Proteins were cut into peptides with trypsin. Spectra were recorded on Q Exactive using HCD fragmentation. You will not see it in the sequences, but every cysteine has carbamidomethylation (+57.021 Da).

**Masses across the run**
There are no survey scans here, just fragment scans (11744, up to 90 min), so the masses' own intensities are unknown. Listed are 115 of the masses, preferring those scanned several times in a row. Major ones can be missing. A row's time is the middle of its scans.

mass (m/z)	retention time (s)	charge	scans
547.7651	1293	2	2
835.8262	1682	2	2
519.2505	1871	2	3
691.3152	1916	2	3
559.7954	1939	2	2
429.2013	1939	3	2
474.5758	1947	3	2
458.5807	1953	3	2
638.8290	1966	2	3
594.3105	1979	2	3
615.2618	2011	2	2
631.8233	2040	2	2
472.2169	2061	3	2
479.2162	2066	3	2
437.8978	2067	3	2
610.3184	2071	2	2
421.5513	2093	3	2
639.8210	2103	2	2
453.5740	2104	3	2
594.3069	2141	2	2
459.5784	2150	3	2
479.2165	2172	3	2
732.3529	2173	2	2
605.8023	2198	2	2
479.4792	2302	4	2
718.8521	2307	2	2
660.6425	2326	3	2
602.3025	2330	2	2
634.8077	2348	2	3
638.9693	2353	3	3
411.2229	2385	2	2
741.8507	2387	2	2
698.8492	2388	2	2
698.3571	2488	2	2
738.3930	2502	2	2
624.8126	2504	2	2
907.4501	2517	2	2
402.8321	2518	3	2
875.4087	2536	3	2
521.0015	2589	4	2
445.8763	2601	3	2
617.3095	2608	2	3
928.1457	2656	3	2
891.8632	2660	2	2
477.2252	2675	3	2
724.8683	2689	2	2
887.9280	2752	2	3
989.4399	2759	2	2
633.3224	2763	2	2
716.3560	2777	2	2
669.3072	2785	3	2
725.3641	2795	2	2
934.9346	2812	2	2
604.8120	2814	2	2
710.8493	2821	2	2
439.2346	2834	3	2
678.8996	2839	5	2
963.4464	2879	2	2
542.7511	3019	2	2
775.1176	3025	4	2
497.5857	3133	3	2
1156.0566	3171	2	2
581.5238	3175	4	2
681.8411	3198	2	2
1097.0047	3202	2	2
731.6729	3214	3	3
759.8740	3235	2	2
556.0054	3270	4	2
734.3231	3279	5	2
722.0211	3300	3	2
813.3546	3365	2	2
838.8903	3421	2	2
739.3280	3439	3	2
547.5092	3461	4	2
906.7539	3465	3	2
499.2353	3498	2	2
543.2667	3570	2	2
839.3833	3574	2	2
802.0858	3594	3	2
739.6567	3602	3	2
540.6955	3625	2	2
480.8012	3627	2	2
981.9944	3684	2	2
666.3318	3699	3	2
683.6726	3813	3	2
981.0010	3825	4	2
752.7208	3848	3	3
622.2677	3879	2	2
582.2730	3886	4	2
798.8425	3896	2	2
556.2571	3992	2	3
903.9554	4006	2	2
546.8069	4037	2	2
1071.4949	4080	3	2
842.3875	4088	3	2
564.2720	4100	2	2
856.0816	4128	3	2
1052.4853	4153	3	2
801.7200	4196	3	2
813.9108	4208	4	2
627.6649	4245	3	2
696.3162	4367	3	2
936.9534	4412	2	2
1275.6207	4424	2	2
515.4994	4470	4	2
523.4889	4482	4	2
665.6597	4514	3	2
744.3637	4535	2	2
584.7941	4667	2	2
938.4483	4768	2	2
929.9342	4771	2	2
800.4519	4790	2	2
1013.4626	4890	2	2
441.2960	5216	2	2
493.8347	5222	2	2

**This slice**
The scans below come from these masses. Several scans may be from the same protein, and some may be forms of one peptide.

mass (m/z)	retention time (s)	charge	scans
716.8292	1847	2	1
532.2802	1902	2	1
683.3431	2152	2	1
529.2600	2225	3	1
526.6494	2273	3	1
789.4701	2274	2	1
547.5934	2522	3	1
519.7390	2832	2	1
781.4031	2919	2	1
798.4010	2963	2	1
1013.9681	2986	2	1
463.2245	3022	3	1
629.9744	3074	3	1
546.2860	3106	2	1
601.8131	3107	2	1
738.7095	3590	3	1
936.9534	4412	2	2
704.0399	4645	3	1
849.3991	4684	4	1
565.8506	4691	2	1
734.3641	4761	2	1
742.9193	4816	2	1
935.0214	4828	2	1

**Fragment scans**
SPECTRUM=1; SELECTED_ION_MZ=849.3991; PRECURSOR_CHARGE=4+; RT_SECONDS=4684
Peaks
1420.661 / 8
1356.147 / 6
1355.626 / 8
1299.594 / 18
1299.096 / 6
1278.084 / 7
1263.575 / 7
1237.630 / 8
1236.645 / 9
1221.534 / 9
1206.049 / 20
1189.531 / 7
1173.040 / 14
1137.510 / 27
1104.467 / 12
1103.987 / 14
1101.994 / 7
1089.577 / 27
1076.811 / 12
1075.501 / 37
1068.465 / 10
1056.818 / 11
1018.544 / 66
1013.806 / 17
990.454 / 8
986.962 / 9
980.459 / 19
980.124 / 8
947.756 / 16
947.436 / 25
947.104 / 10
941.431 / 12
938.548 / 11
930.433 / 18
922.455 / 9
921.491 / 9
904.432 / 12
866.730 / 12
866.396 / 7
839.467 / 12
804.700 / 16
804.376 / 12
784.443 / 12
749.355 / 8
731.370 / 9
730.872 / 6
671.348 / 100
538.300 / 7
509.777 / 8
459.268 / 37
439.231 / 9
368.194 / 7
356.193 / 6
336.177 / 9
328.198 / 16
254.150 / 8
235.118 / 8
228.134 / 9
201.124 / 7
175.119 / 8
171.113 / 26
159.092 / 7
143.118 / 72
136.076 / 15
Labelled peaks:
671.348	y6+
143.118	a2+
1018.544	y9+
459.268	y4+
1075.501	y29+++
1089.577	y10+
1137.510	y20++
171.113	b2+
947.436	y24+++ M+1
1206.049	y21++
980.459	y25+++ M+1
1299.594	y22++ M+1
1013.806	y26+++
328.198	a5+
136.076	Y immonium
804.376	y21+++
866.730	y22+++ M+1
947.104	y24+++
228.134	b3+
439.231	b6-H2O+
922.455	y16++
921.491	y8+
986.962	y17++
731.370	y13++ M+1
1236.645	y11+
336.177	y6++
175.119	y1+
509.777	y9++
235.118	internal PH
1355.626	y23++
980.124	y25+++
159.092	W immonium
1101.994	y19++
866.396	y22+++
201.124	internal TV
538.300	b7-H2O+
730.872	y13++
356.193	b5+
1299.096	y22++
Proposed sequence: GLGGATVELWHADDEGYYSHFAPHIPDGNLR (0.99)

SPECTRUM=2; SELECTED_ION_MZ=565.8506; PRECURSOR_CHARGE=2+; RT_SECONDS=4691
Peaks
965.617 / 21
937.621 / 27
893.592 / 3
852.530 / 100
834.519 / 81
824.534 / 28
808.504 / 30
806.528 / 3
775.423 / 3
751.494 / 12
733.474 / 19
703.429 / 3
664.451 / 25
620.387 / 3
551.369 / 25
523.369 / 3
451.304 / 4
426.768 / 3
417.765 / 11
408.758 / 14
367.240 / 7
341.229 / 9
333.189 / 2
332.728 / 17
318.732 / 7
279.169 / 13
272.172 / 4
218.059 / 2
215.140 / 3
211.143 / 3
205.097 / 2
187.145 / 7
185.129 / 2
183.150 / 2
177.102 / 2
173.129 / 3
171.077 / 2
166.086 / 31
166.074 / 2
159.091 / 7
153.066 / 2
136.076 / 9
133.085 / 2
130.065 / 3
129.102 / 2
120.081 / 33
Labelled peaks:
852.530	b8+
834.519	b8-H2O+
120.081	F immonium
166.086	y1+
824.534	a8+
937.621	a9+
664.451	b6+
551.369	b5+
965.617	b9+
733.474	b7-H2O+
332.728	b6++
279.169	y2+
417.765	b8-H2O++
341.229	b3+
187.145	internal TI-CO
367.240	b7-H2O++
215.140	internal TI
426.768	b8++
211.143	internal PL
523.369	a5+
185.129	b2+
183.150	internal PL-CO
Proposed sequence: IARPLLSTIF (0.99)

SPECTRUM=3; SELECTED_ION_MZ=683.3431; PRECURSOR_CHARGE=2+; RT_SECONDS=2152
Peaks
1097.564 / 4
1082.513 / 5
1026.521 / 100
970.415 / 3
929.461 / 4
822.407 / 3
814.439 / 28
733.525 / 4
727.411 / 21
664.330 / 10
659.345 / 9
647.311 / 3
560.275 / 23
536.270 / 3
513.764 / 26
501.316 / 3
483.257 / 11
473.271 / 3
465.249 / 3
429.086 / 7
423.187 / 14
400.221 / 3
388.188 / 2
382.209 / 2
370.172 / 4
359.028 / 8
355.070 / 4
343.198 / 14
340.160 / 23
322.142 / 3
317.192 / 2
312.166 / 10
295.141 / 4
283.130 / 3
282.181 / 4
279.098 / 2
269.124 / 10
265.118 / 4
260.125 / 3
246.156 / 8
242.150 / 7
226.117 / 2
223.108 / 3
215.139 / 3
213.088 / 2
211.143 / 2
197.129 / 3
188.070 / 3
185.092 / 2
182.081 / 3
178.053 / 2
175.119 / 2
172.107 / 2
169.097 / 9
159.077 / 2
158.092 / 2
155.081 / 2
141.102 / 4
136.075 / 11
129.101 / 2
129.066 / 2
Labelled peaks:
1026.521	y10+
814.439	y8+
513.764	y10++
340.160	b5+
727.411	y7+
312.166	a5+
269.124	b4+
169.097	internal PA
246.156	y2+
929.461	y9+
141.102	internal PA-CO
1097.564	y11+
501.316	y5+
317.192	y3+
175.119	y1+
226.117	internal GPA
185.092	internal SP
155.081	internal GP
213.088	internal PD
158.092	y1-NH3+
Proposed sequence: GGGPAPDSPEAIAAR (0.99)

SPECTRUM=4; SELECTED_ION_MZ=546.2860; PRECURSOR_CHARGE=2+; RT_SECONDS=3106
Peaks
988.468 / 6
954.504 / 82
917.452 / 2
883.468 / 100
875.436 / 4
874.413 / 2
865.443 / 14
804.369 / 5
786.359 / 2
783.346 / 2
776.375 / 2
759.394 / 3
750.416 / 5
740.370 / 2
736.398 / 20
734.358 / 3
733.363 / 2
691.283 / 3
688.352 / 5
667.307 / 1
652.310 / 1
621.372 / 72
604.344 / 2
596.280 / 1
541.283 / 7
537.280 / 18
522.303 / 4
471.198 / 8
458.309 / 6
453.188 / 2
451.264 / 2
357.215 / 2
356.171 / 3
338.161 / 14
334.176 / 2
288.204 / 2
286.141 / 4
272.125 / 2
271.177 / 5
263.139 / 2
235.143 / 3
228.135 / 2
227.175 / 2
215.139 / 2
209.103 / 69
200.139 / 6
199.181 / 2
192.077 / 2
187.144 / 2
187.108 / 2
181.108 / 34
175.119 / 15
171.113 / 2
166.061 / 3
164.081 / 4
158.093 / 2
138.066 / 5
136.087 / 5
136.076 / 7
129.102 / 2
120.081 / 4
Labelled peaks:
883.468	y7+
954.504	y8+
621.372	y5+
209.103	b2+
181.108	a2+
736.398	y6+
537.280	precursor-H2O++
175.119	y1+
338.161	b3-H2O+
471.198	b4+
136.076	Y immonium
458.309	y4+
804.369	b7+
271.177	y2-NH3+
120.081	F immonium
691.283	b6+
356.171	b3+
917.452	b8+
288.204	y2+
158.093	y1-NH3+
776.375	a7+
604.344	y5-NH3+
199.181	internal LI-CO
171.113	internal GL
227.175	internal LI
453.188	b4-H2O+
334.176	internal YGL
786.359	b7-H2O+
Proposed sequence: HAFDYGLIR (0.99)

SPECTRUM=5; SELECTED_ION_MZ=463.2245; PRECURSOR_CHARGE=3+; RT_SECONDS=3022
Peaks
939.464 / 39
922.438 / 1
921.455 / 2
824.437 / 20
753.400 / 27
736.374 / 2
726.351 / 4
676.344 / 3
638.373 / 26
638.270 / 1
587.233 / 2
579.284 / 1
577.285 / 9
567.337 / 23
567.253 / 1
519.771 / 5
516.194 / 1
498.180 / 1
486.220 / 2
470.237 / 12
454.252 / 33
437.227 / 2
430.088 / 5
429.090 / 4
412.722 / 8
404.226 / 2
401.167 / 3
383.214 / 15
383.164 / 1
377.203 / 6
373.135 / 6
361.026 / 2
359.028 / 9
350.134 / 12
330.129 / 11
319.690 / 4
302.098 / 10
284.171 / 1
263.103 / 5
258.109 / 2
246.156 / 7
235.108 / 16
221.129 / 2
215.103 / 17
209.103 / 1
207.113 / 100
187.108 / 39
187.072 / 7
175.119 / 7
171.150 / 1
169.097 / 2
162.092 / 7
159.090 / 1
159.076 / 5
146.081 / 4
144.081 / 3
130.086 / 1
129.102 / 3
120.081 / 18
Labelled peaks:
207.113	a2+
187.108	internal DV-CO
939.464	y9+
454.252	y4+
753.400	y7+
638.373	y6+
567.337	y5+
824.437	y8+
120.081	F immonium
215.103	internal DV
235.108	b2+
383.214	y3+
470.237	y9++
350.134	b3+
330.129	internal DVD
302.098	internal DAD
577.285	y11++
412.722	y8++
187.072	internal DA
246.156	y2+
175.119	y1+
377.203	y7++
373.135	internal DADA
263.103	internal FD
159.076	internal DA-CO
519.771	y10++
319.690	y6++
401.167	internal DVDA
258.109	internal ADA
736.374	y7-NH3+
437.227	y4-NH3+
921.455	y9-H2O+
922.438	y9-NH3+
209.103	internal AH
284.171	y5++
Proposed sequence: SFDVDADALAHAR (0.99)

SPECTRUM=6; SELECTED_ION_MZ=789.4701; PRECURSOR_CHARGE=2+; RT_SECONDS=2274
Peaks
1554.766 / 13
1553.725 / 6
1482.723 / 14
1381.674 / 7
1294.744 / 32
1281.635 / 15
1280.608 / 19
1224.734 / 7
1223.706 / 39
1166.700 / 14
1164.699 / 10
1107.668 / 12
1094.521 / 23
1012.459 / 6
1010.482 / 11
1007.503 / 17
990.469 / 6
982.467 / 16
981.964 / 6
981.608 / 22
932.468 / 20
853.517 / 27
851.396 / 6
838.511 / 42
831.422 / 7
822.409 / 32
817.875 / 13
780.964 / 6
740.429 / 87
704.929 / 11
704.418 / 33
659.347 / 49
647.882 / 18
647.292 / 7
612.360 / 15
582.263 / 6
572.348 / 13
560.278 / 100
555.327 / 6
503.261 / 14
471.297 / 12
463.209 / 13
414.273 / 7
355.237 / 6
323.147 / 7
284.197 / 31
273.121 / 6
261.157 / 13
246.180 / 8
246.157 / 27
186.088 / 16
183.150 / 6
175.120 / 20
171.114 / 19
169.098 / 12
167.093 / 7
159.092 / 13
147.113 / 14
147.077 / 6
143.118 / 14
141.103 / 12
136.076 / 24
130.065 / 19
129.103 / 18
Labelled peaks:
740.429	y8+
838.511	b9+
1223.706	y13+
704.418	y15++
1294.744	y14+
284.197	b3+
853.517	y9+
981.608	y10+
171.114	b2+
129.103	y1-H2O+
647.882	y14++
186.088	internal GQ
612.360	y13++
143.118	a2+
1166.700	y12+
147.113	y1+
572.348	y6+
1107.668	b12+
471.297	y5+
141.103	internal PA-CO
169.098	internal PA
246.180	y2+
414.273	y4+
355.237	b4+
780.964	precursor-NH3++
555.327	y11++
Proposed sequence: AVIAGGQKLPATGPAVK (0.99)

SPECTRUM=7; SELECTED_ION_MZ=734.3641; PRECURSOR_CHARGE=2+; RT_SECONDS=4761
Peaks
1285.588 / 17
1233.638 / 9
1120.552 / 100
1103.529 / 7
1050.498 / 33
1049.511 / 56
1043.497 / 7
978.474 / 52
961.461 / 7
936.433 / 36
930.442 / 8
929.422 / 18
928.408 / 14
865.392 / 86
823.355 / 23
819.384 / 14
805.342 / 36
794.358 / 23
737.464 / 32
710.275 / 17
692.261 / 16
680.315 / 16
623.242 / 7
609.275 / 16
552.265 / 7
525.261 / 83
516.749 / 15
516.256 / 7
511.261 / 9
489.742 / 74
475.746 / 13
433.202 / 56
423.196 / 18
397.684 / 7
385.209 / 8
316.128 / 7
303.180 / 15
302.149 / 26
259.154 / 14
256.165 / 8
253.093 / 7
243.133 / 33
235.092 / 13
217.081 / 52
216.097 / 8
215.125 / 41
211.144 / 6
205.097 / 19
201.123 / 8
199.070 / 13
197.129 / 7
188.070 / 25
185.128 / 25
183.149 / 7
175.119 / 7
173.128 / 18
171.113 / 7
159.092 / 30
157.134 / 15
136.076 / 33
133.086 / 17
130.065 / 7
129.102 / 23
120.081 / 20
Labelled peaks:
1120.552	b11+
865.392	b8+
525.261	b10++
489.742	b9++
433.202	b8++
1049.511	b10+
217.081	y2-H2O+
978.474	b9+
243.133	internal LE
159.092	W immonium
185.128	internal AL
794.358	b7+
423.196	b4+
680.315	b6+
609.275	b5+
157.134	internal AL-CO
516.749	b10-NH3++
235.092	y2+
1233.638	b12+
256.165	internal ALA
385.209	internal AALE
171.113	internal GL
552.265	b11-NH3++
961.461	b9-NH3+
1103.529	b11-NH3+
253.093	b2+
397.684	b7++
516.256	b10-H2O++
Proposed sequence: DHGLWANALAALES (0.99)

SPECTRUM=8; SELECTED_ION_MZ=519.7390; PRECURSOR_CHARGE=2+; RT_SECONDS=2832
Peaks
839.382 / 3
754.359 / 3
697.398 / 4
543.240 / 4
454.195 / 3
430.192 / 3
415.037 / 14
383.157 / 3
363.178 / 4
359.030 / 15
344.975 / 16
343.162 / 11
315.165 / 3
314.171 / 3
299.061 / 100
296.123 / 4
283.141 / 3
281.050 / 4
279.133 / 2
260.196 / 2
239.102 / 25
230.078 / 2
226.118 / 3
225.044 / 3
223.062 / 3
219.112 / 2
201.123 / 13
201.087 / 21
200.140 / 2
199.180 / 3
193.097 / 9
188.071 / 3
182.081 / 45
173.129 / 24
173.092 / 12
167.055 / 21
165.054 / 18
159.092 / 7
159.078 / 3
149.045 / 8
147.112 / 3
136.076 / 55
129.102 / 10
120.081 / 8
Labelled peaks:
136.076	Y immonium
182.081	y1+
239.102	y2+
201.087	b2+
173.092	a2+
343.162	internal LGGD
296.123	y3+
543.240	b6+
383.157	y4+
314.171	b3+
839.382	b10-H2O+
315.165	internal LSGG
230.078	internal GGD
Proposed sequence: AELGGDLSGGY (0.99)

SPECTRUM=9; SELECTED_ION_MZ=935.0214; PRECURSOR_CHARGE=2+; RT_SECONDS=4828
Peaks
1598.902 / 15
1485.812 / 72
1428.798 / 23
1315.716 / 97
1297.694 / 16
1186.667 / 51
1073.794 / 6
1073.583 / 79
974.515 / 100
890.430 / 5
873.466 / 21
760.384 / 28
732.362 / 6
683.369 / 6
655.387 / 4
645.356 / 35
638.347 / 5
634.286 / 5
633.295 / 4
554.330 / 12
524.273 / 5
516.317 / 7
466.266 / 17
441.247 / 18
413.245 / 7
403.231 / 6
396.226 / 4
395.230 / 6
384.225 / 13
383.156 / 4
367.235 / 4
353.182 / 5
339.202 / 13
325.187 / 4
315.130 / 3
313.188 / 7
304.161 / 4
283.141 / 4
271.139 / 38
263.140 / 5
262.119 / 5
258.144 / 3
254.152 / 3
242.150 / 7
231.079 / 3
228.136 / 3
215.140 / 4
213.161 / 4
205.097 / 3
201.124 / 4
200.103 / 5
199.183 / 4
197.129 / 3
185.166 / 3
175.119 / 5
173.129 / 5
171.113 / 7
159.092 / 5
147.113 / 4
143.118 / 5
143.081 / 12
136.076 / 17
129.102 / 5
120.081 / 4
Labelled peaks:
974.515	y8+
1315.716	y11+
1073.583	y9+
1485.812	y13+
1186.667	y10+
271.139	b3+
645.356	y5+
760.384	y6+
1428.798	y12+
873.466	y7+
441.247	b5+
1297.694	y11-H2O+
1598.902	y14+
384.225	b4+
143.081	b2+
554.330	b6+
516.317	y4+
171.113	internal LG
242.150	internal QL
313.188	internal AQL
403.231	y3+
683.369	b7+
175.119	y1+
143.118	internal LG-CO
200.103	internal AQ
173.129	internal VT-CO
213.161	internal LV
304.161	y2+
215.140	internal TI
201.124	internal VT
185.166	internal LV-CO
197.129	internal TI-H2O
Proposed sequence: AAQLGIELVTIDELVER (0.99)

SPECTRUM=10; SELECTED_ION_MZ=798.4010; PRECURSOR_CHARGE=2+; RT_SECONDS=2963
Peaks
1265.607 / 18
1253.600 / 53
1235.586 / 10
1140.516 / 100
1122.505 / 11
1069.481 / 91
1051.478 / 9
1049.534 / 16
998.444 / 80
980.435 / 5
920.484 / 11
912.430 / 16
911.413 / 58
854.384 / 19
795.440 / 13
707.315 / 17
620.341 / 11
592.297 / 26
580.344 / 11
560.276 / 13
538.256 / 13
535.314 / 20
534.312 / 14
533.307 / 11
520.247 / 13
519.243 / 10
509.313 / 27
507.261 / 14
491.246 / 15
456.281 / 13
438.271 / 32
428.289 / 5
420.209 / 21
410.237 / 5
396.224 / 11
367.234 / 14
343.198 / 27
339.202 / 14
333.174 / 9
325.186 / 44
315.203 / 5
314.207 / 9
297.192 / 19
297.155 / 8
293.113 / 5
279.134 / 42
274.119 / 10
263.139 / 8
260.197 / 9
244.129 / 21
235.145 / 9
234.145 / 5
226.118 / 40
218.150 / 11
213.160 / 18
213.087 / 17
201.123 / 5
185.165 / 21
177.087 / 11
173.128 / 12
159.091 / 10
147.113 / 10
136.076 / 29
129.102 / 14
Labelled peaks:
1140.516	y12+
1069.481	y11+
998.444	y10+
911.413	y9+
1253.600	y13+
325.186	b4-H2O+
226.118	b3-H2O+
438.271	b5-H2O+
343.198	b4+
509.313	b6-H2O+
592.297	y6+
420.209	y4+
244.129	b3+
185.165	internal VL-CO
854.384	y8+
213.160	internal VL
707.315	y7+
491.246	y5+
129.102	y1-H2O+
456.281	b5+
580.344	b7-H2O+
218.150	y2+
1122.505	y12-H2O+
1235.586	y13-H2O+
147.113	y1+
333.174	y3+
314.207	internal TVL
1051.478	y11-H2O+
201.123	y2-NH3+
315.203	a4+
980.435	y10-H2O+
428.289	a5+
Proposed sequence: AATVLAASGFDTASDAK (0.99)

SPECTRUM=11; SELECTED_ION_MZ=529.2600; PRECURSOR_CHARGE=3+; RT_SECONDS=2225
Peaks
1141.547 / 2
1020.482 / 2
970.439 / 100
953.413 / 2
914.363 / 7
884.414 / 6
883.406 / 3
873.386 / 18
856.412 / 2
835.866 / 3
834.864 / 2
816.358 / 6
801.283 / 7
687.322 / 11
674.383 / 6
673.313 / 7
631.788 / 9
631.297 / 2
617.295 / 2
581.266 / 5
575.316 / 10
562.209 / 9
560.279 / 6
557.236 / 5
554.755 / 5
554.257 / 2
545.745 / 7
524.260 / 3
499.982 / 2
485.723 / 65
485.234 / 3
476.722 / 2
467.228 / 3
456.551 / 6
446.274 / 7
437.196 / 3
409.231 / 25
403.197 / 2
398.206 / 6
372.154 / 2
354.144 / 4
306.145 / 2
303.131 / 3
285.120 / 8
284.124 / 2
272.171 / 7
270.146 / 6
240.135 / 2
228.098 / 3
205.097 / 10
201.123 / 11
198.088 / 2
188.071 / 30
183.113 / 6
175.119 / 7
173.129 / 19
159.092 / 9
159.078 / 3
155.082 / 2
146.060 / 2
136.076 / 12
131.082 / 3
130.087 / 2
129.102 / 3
Labelled peaks:
970.439	y8+
485.723	y8++
409.231	y3+
173.129	a2+
873.386	y7+
136.076	Y immonium
687.322	y5+
201.123	b2+
175.119	y1+
272.171	y2+
816.358	y6+
270.146	b3-H2O+
183.113	b2-H2O+
437.196	y7++
524.260	y4+
303.131	internal SASG
159.078	internal SA
485.234	b6-H2O+
131.082	internal SA-CO
476.722	y8-H2O++
284.124	internal PGE
155.082	internal PG
953.413	y8-NH3+
Proposed sequence: ISSASGLPGEYDHPR (0.99)

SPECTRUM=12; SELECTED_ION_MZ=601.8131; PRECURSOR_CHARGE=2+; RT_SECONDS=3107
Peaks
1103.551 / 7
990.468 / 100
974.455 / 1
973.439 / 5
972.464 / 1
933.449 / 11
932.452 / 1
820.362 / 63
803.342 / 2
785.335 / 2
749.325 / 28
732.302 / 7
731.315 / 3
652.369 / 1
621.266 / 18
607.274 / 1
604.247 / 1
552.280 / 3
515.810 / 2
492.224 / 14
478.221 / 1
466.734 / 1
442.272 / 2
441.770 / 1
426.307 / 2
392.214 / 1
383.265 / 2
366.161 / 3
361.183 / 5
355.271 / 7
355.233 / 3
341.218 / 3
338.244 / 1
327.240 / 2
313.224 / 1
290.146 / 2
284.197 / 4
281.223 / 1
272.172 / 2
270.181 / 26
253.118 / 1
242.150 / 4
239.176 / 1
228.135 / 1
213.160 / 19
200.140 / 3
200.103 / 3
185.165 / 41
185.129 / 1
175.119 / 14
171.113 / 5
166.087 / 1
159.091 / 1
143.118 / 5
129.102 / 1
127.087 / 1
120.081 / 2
Labelled peaks:
990.468	y9+
820.362	y7+
185.165	a2+
749.325	y6+
270.181	b3+
213.160	b2+
621.266	y5+
492.224	y4+
175.119	y1+
933.449	y8+
355.271	a4+
1103.551	y10+
732.302	y6-NH3+
973.439	y9-NH3+
361.183	y3+
171.113	internal LG
143.118	internal LG-CO
284.197	internal LGL
242.150	internal GLA
731.315	y6-H2O+
200.103	internal AQ
366.161	y6-H2O++
355.233	internal LGLA
552.280	y10++
290.146	y2+
383.265	b4+
803.342	y7-NH3+
972.464	y9-H2O+
185.129	internal LA
Proposed sequence: VLGLAQEMADR (0.99)

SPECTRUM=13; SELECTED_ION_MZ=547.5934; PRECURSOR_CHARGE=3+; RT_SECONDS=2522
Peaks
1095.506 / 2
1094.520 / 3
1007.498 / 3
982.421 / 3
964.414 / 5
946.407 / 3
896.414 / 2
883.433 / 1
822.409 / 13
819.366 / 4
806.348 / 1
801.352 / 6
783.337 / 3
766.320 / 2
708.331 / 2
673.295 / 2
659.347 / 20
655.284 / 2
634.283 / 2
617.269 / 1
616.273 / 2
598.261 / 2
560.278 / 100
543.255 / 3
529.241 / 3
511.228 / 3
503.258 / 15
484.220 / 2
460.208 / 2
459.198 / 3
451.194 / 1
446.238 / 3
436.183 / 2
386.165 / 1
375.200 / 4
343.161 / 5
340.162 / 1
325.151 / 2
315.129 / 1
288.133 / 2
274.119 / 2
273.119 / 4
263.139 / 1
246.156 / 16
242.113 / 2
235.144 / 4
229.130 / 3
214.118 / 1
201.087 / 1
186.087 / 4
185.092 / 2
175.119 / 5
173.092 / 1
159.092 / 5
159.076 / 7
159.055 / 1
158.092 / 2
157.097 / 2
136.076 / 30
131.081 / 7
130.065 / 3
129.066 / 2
Labelled peaks:
560.278	y5+
136.076	Y immonium
659.347	y6+
822.409	y7+
159.076	internal GT
131.081	internal GT-CO
801.352	b8-H2O+
175.119	y1+
964.414	b9-H2O+
235.144	internal YV-CO
819.366	b8+
273.119	y2-NH3+
982.421	b9+
543.255	y5-NH3+
129.066	internal AG
673.295	b7-H2O+
158.092	y1-NH3+
263.139	internal YV
315.129	internal AQD
386.165	internal AAQD
Proposed sequence: KAGTMSDQYVAAQDR (0.90)

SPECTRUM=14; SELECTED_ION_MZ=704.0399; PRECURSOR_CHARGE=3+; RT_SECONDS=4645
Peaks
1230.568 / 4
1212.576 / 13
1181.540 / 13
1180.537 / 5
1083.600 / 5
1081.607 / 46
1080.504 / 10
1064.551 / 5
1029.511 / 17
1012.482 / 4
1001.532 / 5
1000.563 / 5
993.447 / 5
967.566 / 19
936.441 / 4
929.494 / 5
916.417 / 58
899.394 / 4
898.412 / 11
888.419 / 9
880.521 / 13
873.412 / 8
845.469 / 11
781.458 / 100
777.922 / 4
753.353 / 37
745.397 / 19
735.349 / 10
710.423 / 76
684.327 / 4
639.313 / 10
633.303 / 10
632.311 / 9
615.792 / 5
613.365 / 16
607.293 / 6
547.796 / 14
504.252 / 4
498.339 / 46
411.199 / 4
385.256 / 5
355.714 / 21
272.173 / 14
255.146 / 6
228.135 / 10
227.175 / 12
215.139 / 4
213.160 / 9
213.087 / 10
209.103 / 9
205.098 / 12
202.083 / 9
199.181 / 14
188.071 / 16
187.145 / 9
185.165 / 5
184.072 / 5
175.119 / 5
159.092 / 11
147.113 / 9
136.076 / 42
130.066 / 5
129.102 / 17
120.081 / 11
Labelled peaks:
781.458	y7+
710.423	y6+
916.417	b8+
1081.607	y10+
498.339	y4+
136.076	Y immonium
753.353	b7+
355.714	y6++
967.566	y9+
1029.511	b9+
613.365	y5+
272.173	y2+
199.181	internal LL-CO
1212.576	b11-H2O+
880.521	y8+
227.175	internal LL
898.412	b8-H2O+
228.135	internal IN
735.349	b7-H2O+
213.087	internal PD
639.313	b6+
209.103	b2+
888.419	a8+
202.083	internal NS
255.146	y2-NH3+
385.256	y3+
615.792	b11++
175.119	y1+
184.072	internal NS-H2O
899.394	b8-NH3+
411.199	b4+
1012.482	b9-NH3+
1230.568	b11+
Proposed sequence: AHTTVENYINSVAPDLLPR (0.90)

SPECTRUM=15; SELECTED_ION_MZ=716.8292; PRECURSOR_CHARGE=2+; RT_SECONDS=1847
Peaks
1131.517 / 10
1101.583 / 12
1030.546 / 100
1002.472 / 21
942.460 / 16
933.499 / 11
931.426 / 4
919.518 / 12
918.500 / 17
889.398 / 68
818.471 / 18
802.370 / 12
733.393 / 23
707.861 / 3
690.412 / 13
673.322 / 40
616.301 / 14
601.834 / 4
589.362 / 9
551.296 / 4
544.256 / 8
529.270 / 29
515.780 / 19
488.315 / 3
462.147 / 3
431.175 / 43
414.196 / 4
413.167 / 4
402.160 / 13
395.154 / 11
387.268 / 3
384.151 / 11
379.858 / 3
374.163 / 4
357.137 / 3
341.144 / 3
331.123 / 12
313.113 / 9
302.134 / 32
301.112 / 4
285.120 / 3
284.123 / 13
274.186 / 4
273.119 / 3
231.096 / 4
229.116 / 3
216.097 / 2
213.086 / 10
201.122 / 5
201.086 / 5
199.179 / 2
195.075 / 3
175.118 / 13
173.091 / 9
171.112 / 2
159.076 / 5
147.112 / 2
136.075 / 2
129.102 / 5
Labelled peaks:
889.398	y8+
431.175	b4+
673.322	y6+
302.134	b3+
529.270	y4+
1002.472	y9+
616.301	y5+
175.118	y1+
284.123	b3-H2O+
802.370	y7+
213.086	b2-H2O+
1131.517	y10+
173.091	internal TA
544.256	b5+
201.086	internal AE
201.122	internal IS
231.096	b2+
413.167	b4-H2O+
Proposed sequence: [+42.0106]-STAEISEGSPQER (0.99)

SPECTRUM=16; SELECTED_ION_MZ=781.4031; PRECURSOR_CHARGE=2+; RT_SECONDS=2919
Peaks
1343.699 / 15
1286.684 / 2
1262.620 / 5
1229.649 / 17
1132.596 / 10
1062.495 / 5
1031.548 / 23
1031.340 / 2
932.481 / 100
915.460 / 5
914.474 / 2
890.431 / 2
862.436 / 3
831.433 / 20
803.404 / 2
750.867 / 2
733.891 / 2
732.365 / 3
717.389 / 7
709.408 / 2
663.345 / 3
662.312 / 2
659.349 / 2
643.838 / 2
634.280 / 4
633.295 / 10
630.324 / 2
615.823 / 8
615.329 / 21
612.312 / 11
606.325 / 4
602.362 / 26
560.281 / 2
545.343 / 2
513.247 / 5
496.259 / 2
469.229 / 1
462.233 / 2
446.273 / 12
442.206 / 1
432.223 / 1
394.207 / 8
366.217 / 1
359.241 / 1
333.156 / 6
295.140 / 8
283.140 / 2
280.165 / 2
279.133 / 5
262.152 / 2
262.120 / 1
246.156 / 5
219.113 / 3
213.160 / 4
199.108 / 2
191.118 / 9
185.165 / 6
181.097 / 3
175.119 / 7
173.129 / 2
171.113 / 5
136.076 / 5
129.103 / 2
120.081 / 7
Labelled peaks:
932.481	y9+
602.362	y6+
1031.548	y10+
615.329	y12++
831.433	y8+
1229.649	y12+
1343.699	y14+
446.273	y4+
612.312	b7-H2O+
1132.596	y11+
191.118	a2+
175.119	y1+
120.081	F immonium
717.389	y7+
333.156	b4+
513.247	b6-H2O+
246.156	y2+
915.460	y9-NH3+
171.113	internal PT-CO
606.325	y12-H2O++
219.113	b2+
663.345	y14-H2O++
181.097	internal PT-H2O
643.838	y13++
199.108	internal PT
630.324	b7+
914.474	y9-H2O+
545.343	y5+
262.120	internal FGG
359.241	y3+
Proposed sequence: AFGGPTVTNDGVSIAR (0.99)

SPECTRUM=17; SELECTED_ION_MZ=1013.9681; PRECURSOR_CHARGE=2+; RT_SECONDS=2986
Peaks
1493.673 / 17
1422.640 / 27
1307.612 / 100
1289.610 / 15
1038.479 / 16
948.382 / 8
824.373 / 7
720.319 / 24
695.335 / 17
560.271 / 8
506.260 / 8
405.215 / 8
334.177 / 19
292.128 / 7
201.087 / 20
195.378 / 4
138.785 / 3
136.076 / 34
Labelled peaks:
1307.612	y13+
136.076	Y immonium
1422.640	y14+
720.319	b7+
201.087	internal AE
334.177	b3+
1493.673	y15+
695.335	y7+
1038.479	y10+
1289.610	y13-H2O+
405.215	b4+
824.373	y8+
292.128	internal GYA
Proposed sequence: LGYAEADPTADVEGYDAAAK (0.90)

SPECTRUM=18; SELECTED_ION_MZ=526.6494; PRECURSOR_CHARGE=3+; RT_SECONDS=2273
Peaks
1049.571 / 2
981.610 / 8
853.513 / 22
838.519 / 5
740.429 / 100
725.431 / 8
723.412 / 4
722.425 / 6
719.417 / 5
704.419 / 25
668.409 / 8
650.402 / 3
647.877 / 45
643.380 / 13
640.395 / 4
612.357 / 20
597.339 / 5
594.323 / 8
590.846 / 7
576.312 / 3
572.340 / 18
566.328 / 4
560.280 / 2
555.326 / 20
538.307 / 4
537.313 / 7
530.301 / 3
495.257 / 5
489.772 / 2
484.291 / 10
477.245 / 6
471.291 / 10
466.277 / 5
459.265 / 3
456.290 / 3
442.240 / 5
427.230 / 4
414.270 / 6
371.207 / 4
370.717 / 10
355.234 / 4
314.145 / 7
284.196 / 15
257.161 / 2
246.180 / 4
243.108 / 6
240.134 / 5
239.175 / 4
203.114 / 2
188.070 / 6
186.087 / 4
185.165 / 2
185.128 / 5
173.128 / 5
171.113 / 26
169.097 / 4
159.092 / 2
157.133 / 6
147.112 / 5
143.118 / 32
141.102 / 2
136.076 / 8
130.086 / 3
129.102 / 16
The same neutral mass as scan 6, at another charge and at about the same time. Shared peaks include that scan's y5+, y6+, y8+, y9+, y10+, y13++, y14++ and y15++.
Labelled peaks:
740.429	y8+
647.877	y14++
143.118	a2+
171.113	b2+
704.419	y15++
853.513	y9+
612.357	y13++
572.340	y6+
129.102	y1-H2O+
284.196	b3+
643.380	y7+
370.717	y8++
471.291	y5+
981.610	y10+
725.431	b8+
314.145	internal AGGQ
243.108	internal GGQ
157.133	internal IA-CO
414.270	y4+
722.425	y8-H2O+
597.339	b7+
838.519	b9+
147.112	y1+
495.257	internal PATGPA
185.128	internal IA
246.180	y2+
169.097	internal PA
355.234	b4+
186.087	internal GQ
723.412	y8-NH3+
130.086	y1-NH3+
257.161	internal QK
141.102	internal PA-CO
Proposed sequence: AVIAGGQKLPATGPAVK (0.99)

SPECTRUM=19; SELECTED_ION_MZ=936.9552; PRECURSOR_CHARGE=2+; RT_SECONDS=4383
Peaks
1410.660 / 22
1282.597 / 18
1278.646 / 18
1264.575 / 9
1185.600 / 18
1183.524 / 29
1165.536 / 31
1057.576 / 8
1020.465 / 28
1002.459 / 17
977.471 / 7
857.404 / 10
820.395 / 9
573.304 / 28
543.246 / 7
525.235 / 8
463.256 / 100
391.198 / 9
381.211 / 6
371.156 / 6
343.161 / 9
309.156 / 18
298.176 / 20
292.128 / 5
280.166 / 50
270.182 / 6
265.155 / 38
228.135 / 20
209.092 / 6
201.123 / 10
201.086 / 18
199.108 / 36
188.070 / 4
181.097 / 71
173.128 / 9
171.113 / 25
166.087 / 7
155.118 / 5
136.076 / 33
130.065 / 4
Labelled peaks:
463.256	y4+
181.097	internal PT-H2O
280.166	internal PTV-H2O
265.155	y2+
199.108	internal PT
136.076	Y immonium
1183.524	b12+
573.304	y5-H2O+
1020.465	b11+
171.113	internal LG
1410.660	b14+
298.176	internal PTV
228.135	internal VQ
201.086	b2+
1282.597	b13+
1002.459	b11-H2O+
857.404	b10+
201.123	internal LS
173.128	internal LS-CO
343.161	internal LGGD
391.198	internal YVQ
525.235	b6-H2O+
166.087	y1+
543.246	b6+
Proposed sequence: AELGGDLSGGYYVQPTVF (0.99)

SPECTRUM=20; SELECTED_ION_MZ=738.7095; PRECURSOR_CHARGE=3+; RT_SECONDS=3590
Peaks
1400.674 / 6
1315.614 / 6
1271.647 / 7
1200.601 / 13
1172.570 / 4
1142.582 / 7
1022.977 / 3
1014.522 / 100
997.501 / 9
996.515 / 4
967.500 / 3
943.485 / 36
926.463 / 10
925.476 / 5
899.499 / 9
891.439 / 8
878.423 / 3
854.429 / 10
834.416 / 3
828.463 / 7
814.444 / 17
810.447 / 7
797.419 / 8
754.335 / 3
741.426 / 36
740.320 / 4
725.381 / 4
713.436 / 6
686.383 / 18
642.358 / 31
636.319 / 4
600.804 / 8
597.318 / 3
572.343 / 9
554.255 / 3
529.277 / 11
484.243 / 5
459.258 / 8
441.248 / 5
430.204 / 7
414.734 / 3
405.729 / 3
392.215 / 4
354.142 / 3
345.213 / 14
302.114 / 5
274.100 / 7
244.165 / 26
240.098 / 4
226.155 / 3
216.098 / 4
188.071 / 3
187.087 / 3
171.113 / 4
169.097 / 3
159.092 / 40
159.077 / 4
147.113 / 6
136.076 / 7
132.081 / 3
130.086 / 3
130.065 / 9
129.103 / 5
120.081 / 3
Labelled peaks:
1014.522	b10+
159.092	W immonium
741.426	b7+
943.485	y8+
642.358	b6+
244.165	y2+
686.383	y6+
814.444	y7+
345.213	y3+
1200.601	b11+
529.277	b5+
926.463	y8-NH3+
572.343	y5+
899.499	b9+
997.501	b10-NH3+
459.258	y4+
797.419	y7-NH3+
600.804	b11++
1271.647	b12+
828.463	b8+
430.204	b4+
810.447	b8-H2O+
147.113	y1+
1315.614	y11+
1400.674	b13+
925.476	y8-H2O+
441.248	y4-H2O+
129.103	y1-H2O+
302.114	internal DW
159.077	internal SA
996.515	b10-H2O+
216.098	internal NT
636.319	b12++
226.155	y2-H2O+
834.416	y15-H2O++
405.729	b8-H2O++
130.086	y1-NH3+
414.734	b8++
Proposed sequence: ARSDVLVSADWAEQNLNTPK (0.99)

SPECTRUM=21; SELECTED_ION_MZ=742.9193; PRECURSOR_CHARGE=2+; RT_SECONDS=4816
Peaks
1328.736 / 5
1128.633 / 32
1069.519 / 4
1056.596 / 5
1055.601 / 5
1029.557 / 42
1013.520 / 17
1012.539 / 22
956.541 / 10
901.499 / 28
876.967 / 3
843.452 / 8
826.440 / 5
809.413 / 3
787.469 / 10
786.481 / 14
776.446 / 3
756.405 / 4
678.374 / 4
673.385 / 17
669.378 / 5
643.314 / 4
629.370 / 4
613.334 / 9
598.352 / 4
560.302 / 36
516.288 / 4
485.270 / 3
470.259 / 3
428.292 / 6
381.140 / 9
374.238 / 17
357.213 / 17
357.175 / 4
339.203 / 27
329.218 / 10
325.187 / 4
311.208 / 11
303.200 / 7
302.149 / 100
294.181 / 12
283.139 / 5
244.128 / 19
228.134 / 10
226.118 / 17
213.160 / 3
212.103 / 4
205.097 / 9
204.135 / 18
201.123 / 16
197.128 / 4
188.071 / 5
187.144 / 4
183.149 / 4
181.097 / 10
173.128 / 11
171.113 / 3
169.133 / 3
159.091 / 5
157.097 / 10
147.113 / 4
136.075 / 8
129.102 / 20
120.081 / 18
Labelled peaks:
1029.557	y10+
560.302	y6+
1128.633	y11+
901.499	y9+
339.203	b4-H2O+
1012.539	y10-NH3+
129.102	a2+
244.128	b3+
204.135	y2+
226.118	b3-H2O+
357.213	b4+
673.385	y7+
374.238	y4+
201.123	internal SL
786.481	y8+
173.128	internal SL-CO
228.134	internal VQ
157.097	b2+
329.218	a4+
303.200	y3+
1328.736	y13+
357.175	internal QDL
147.113	y1+
485.270	y5-H2O+
171.113	internal LG
470.259	internal QDLL
213.160	internal LV
Proposed sequence: GVSLVQDLLGEAVGK (0.99)

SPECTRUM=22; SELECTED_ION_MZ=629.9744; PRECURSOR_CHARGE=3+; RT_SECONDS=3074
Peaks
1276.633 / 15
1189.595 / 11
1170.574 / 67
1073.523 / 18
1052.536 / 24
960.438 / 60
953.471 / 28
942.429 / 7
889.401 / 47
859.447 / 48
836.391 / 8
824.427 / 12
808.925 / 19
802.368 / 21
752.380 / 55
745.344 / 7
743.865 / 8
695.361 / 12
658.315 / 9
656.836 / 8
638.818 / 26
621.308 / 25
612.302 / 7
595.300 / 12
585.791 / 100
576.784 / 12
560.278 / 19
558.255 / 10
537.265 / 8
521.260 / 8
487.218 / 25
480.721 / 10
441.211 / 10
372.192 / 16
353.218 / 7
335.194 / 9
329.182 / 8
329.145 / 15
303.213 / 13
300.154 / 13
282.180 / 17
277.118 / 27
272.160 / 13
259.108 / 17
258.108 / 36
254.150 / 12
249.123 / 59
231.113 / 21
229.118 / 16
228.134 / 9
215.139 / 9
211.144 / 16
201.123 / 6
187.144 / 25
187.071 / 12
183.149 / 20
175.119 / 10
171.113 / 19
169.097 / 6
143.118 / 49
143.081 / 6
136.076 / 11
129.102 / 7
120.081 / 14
Labelled peaks:
585.791	y12++
1170.574	y12+
960.438	y10+
249.123	a2+
889.401	y9+
258.108	internal DAA
277.118	b2+
487.218	b4-H2O+
621.308	y13++
802.368	y8+
183.149	internal PL-CO
1073.523	y11+
282.180	internal APL
259.108	b2-H2O+
229.118	internal LD
372.192	b3-H2O+
211.144	internal PL
329.145	internal DAAA
120.081	F immonium
300.154	internal LDA
576.784	y12-H2O++
187.071	internal DA
558.255	b5-H2O+
480.721	y10++
658.315	y6+
335.194	y3+
521.260	y5+
537.265	y11++
329.182	internal LASG
129.102	y1-H2O+
942.429	y10-H2O+
353.218	internal AAPL
745.344	y7+
612.302	y13-H2O++
201.123	internal LD-CO
143.081	internal AA
169.097	internal AP
Proposed sequence: EFLDAAAPLASGSHADSTK (0.99)
Probably mixed in: GITINISHVEYQTEKR (3+), giving b2+ 171.113, y1+ 175.119, b3+ 272.160, y2+ 303.213, y6+ 824.427, y7+ 953.471, y8+ 1052.536, y9+ 1189.595, y10+ 1276.633

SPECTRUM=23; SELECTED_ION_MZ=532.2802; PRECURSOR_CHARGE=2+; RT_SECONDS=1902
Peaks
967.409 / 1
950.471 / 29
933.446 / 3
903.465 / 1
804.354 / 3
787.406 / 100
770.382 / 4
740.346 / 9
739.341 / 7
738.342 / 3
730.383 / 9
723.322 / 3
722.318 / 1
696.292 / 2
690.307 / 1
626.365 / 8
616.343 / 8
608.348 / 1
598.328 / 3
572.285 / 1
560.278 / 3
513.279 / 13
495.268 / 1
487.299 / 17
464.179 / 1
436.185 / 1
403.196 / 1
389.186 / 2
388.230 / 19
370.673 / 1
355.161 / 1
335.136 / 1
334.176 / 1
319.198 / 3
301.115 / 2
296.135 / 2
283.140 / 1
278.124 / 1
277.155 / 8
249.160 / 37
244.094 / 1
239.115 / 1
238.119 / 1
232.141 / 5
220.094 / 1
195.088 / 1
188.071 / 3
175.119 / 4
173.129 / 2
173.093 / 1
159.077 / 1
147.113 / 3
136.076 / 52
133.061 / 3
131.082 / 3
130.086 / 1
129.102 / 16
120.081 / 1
Labelled peaks:
787.406	y8+
136.076	Y immonium
249.160	a2+
950.471	y9+
388.230	y4+
487.299	y5+
730.383	y7+
277.155	b2+
616.343	y6+
232.141	y2+
770.382	y8-NH3+
175.119	y1+
933.446	y9-NH3+
598.328	y6-H2O+
301.115	internal GNE
335.136	internal YGN
334.176	b3+
464.179	internal YGNE
244.094	internal NE
Proposed sequence: IYGNEVGVGR (0.99)

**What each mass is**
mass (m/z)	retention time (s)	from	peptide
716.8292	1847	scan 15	[+42.0106]-STAEISEGSPQER
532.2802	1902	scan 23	IYGNEVGVGR
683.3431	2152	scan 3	GGGPAPDSPEAIAAR
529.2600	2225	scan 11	ISSASGLPGEYDHPR
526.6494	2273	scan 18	AVIAGGQKLPATGPAVK
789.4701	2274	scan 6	AVIAGGQKLPATGPAVK
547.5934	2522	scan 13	KAGTMSDQYVAAQDR
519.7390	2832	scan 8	AELGGDLSGGY
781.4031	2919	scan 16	AFGGPTVTNDGVSIAR
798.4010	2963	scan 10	AATVLAASGFDTASDAK
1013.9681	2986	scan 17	LGYAEADPTADVEGYDAAAK
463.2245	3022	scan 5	SFDVDADALAHAR
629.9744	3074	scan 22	EFLDAAAPLASGSHADSTK
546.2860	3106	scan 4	HAFDYGLIR
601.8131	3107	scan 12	VLGLAQEMADR
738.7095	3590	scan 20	ARSDVLVSADWAEQNLNTPK
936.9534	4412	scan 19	AELGGDLSGGYYVQPTVF
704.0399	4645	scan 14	AHTTVENYINSVAPDLLPR
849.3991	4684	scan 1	GLGGATVELWHADDEGYYSHFAPHIPDGNLR
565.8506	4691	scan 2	IARPLLSTIF
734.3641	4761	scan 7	DHGLWANALAALES
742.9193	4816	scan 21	GVSLVQDLLGEAVGK
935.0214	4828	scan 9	AAQLGIELVTIDELVER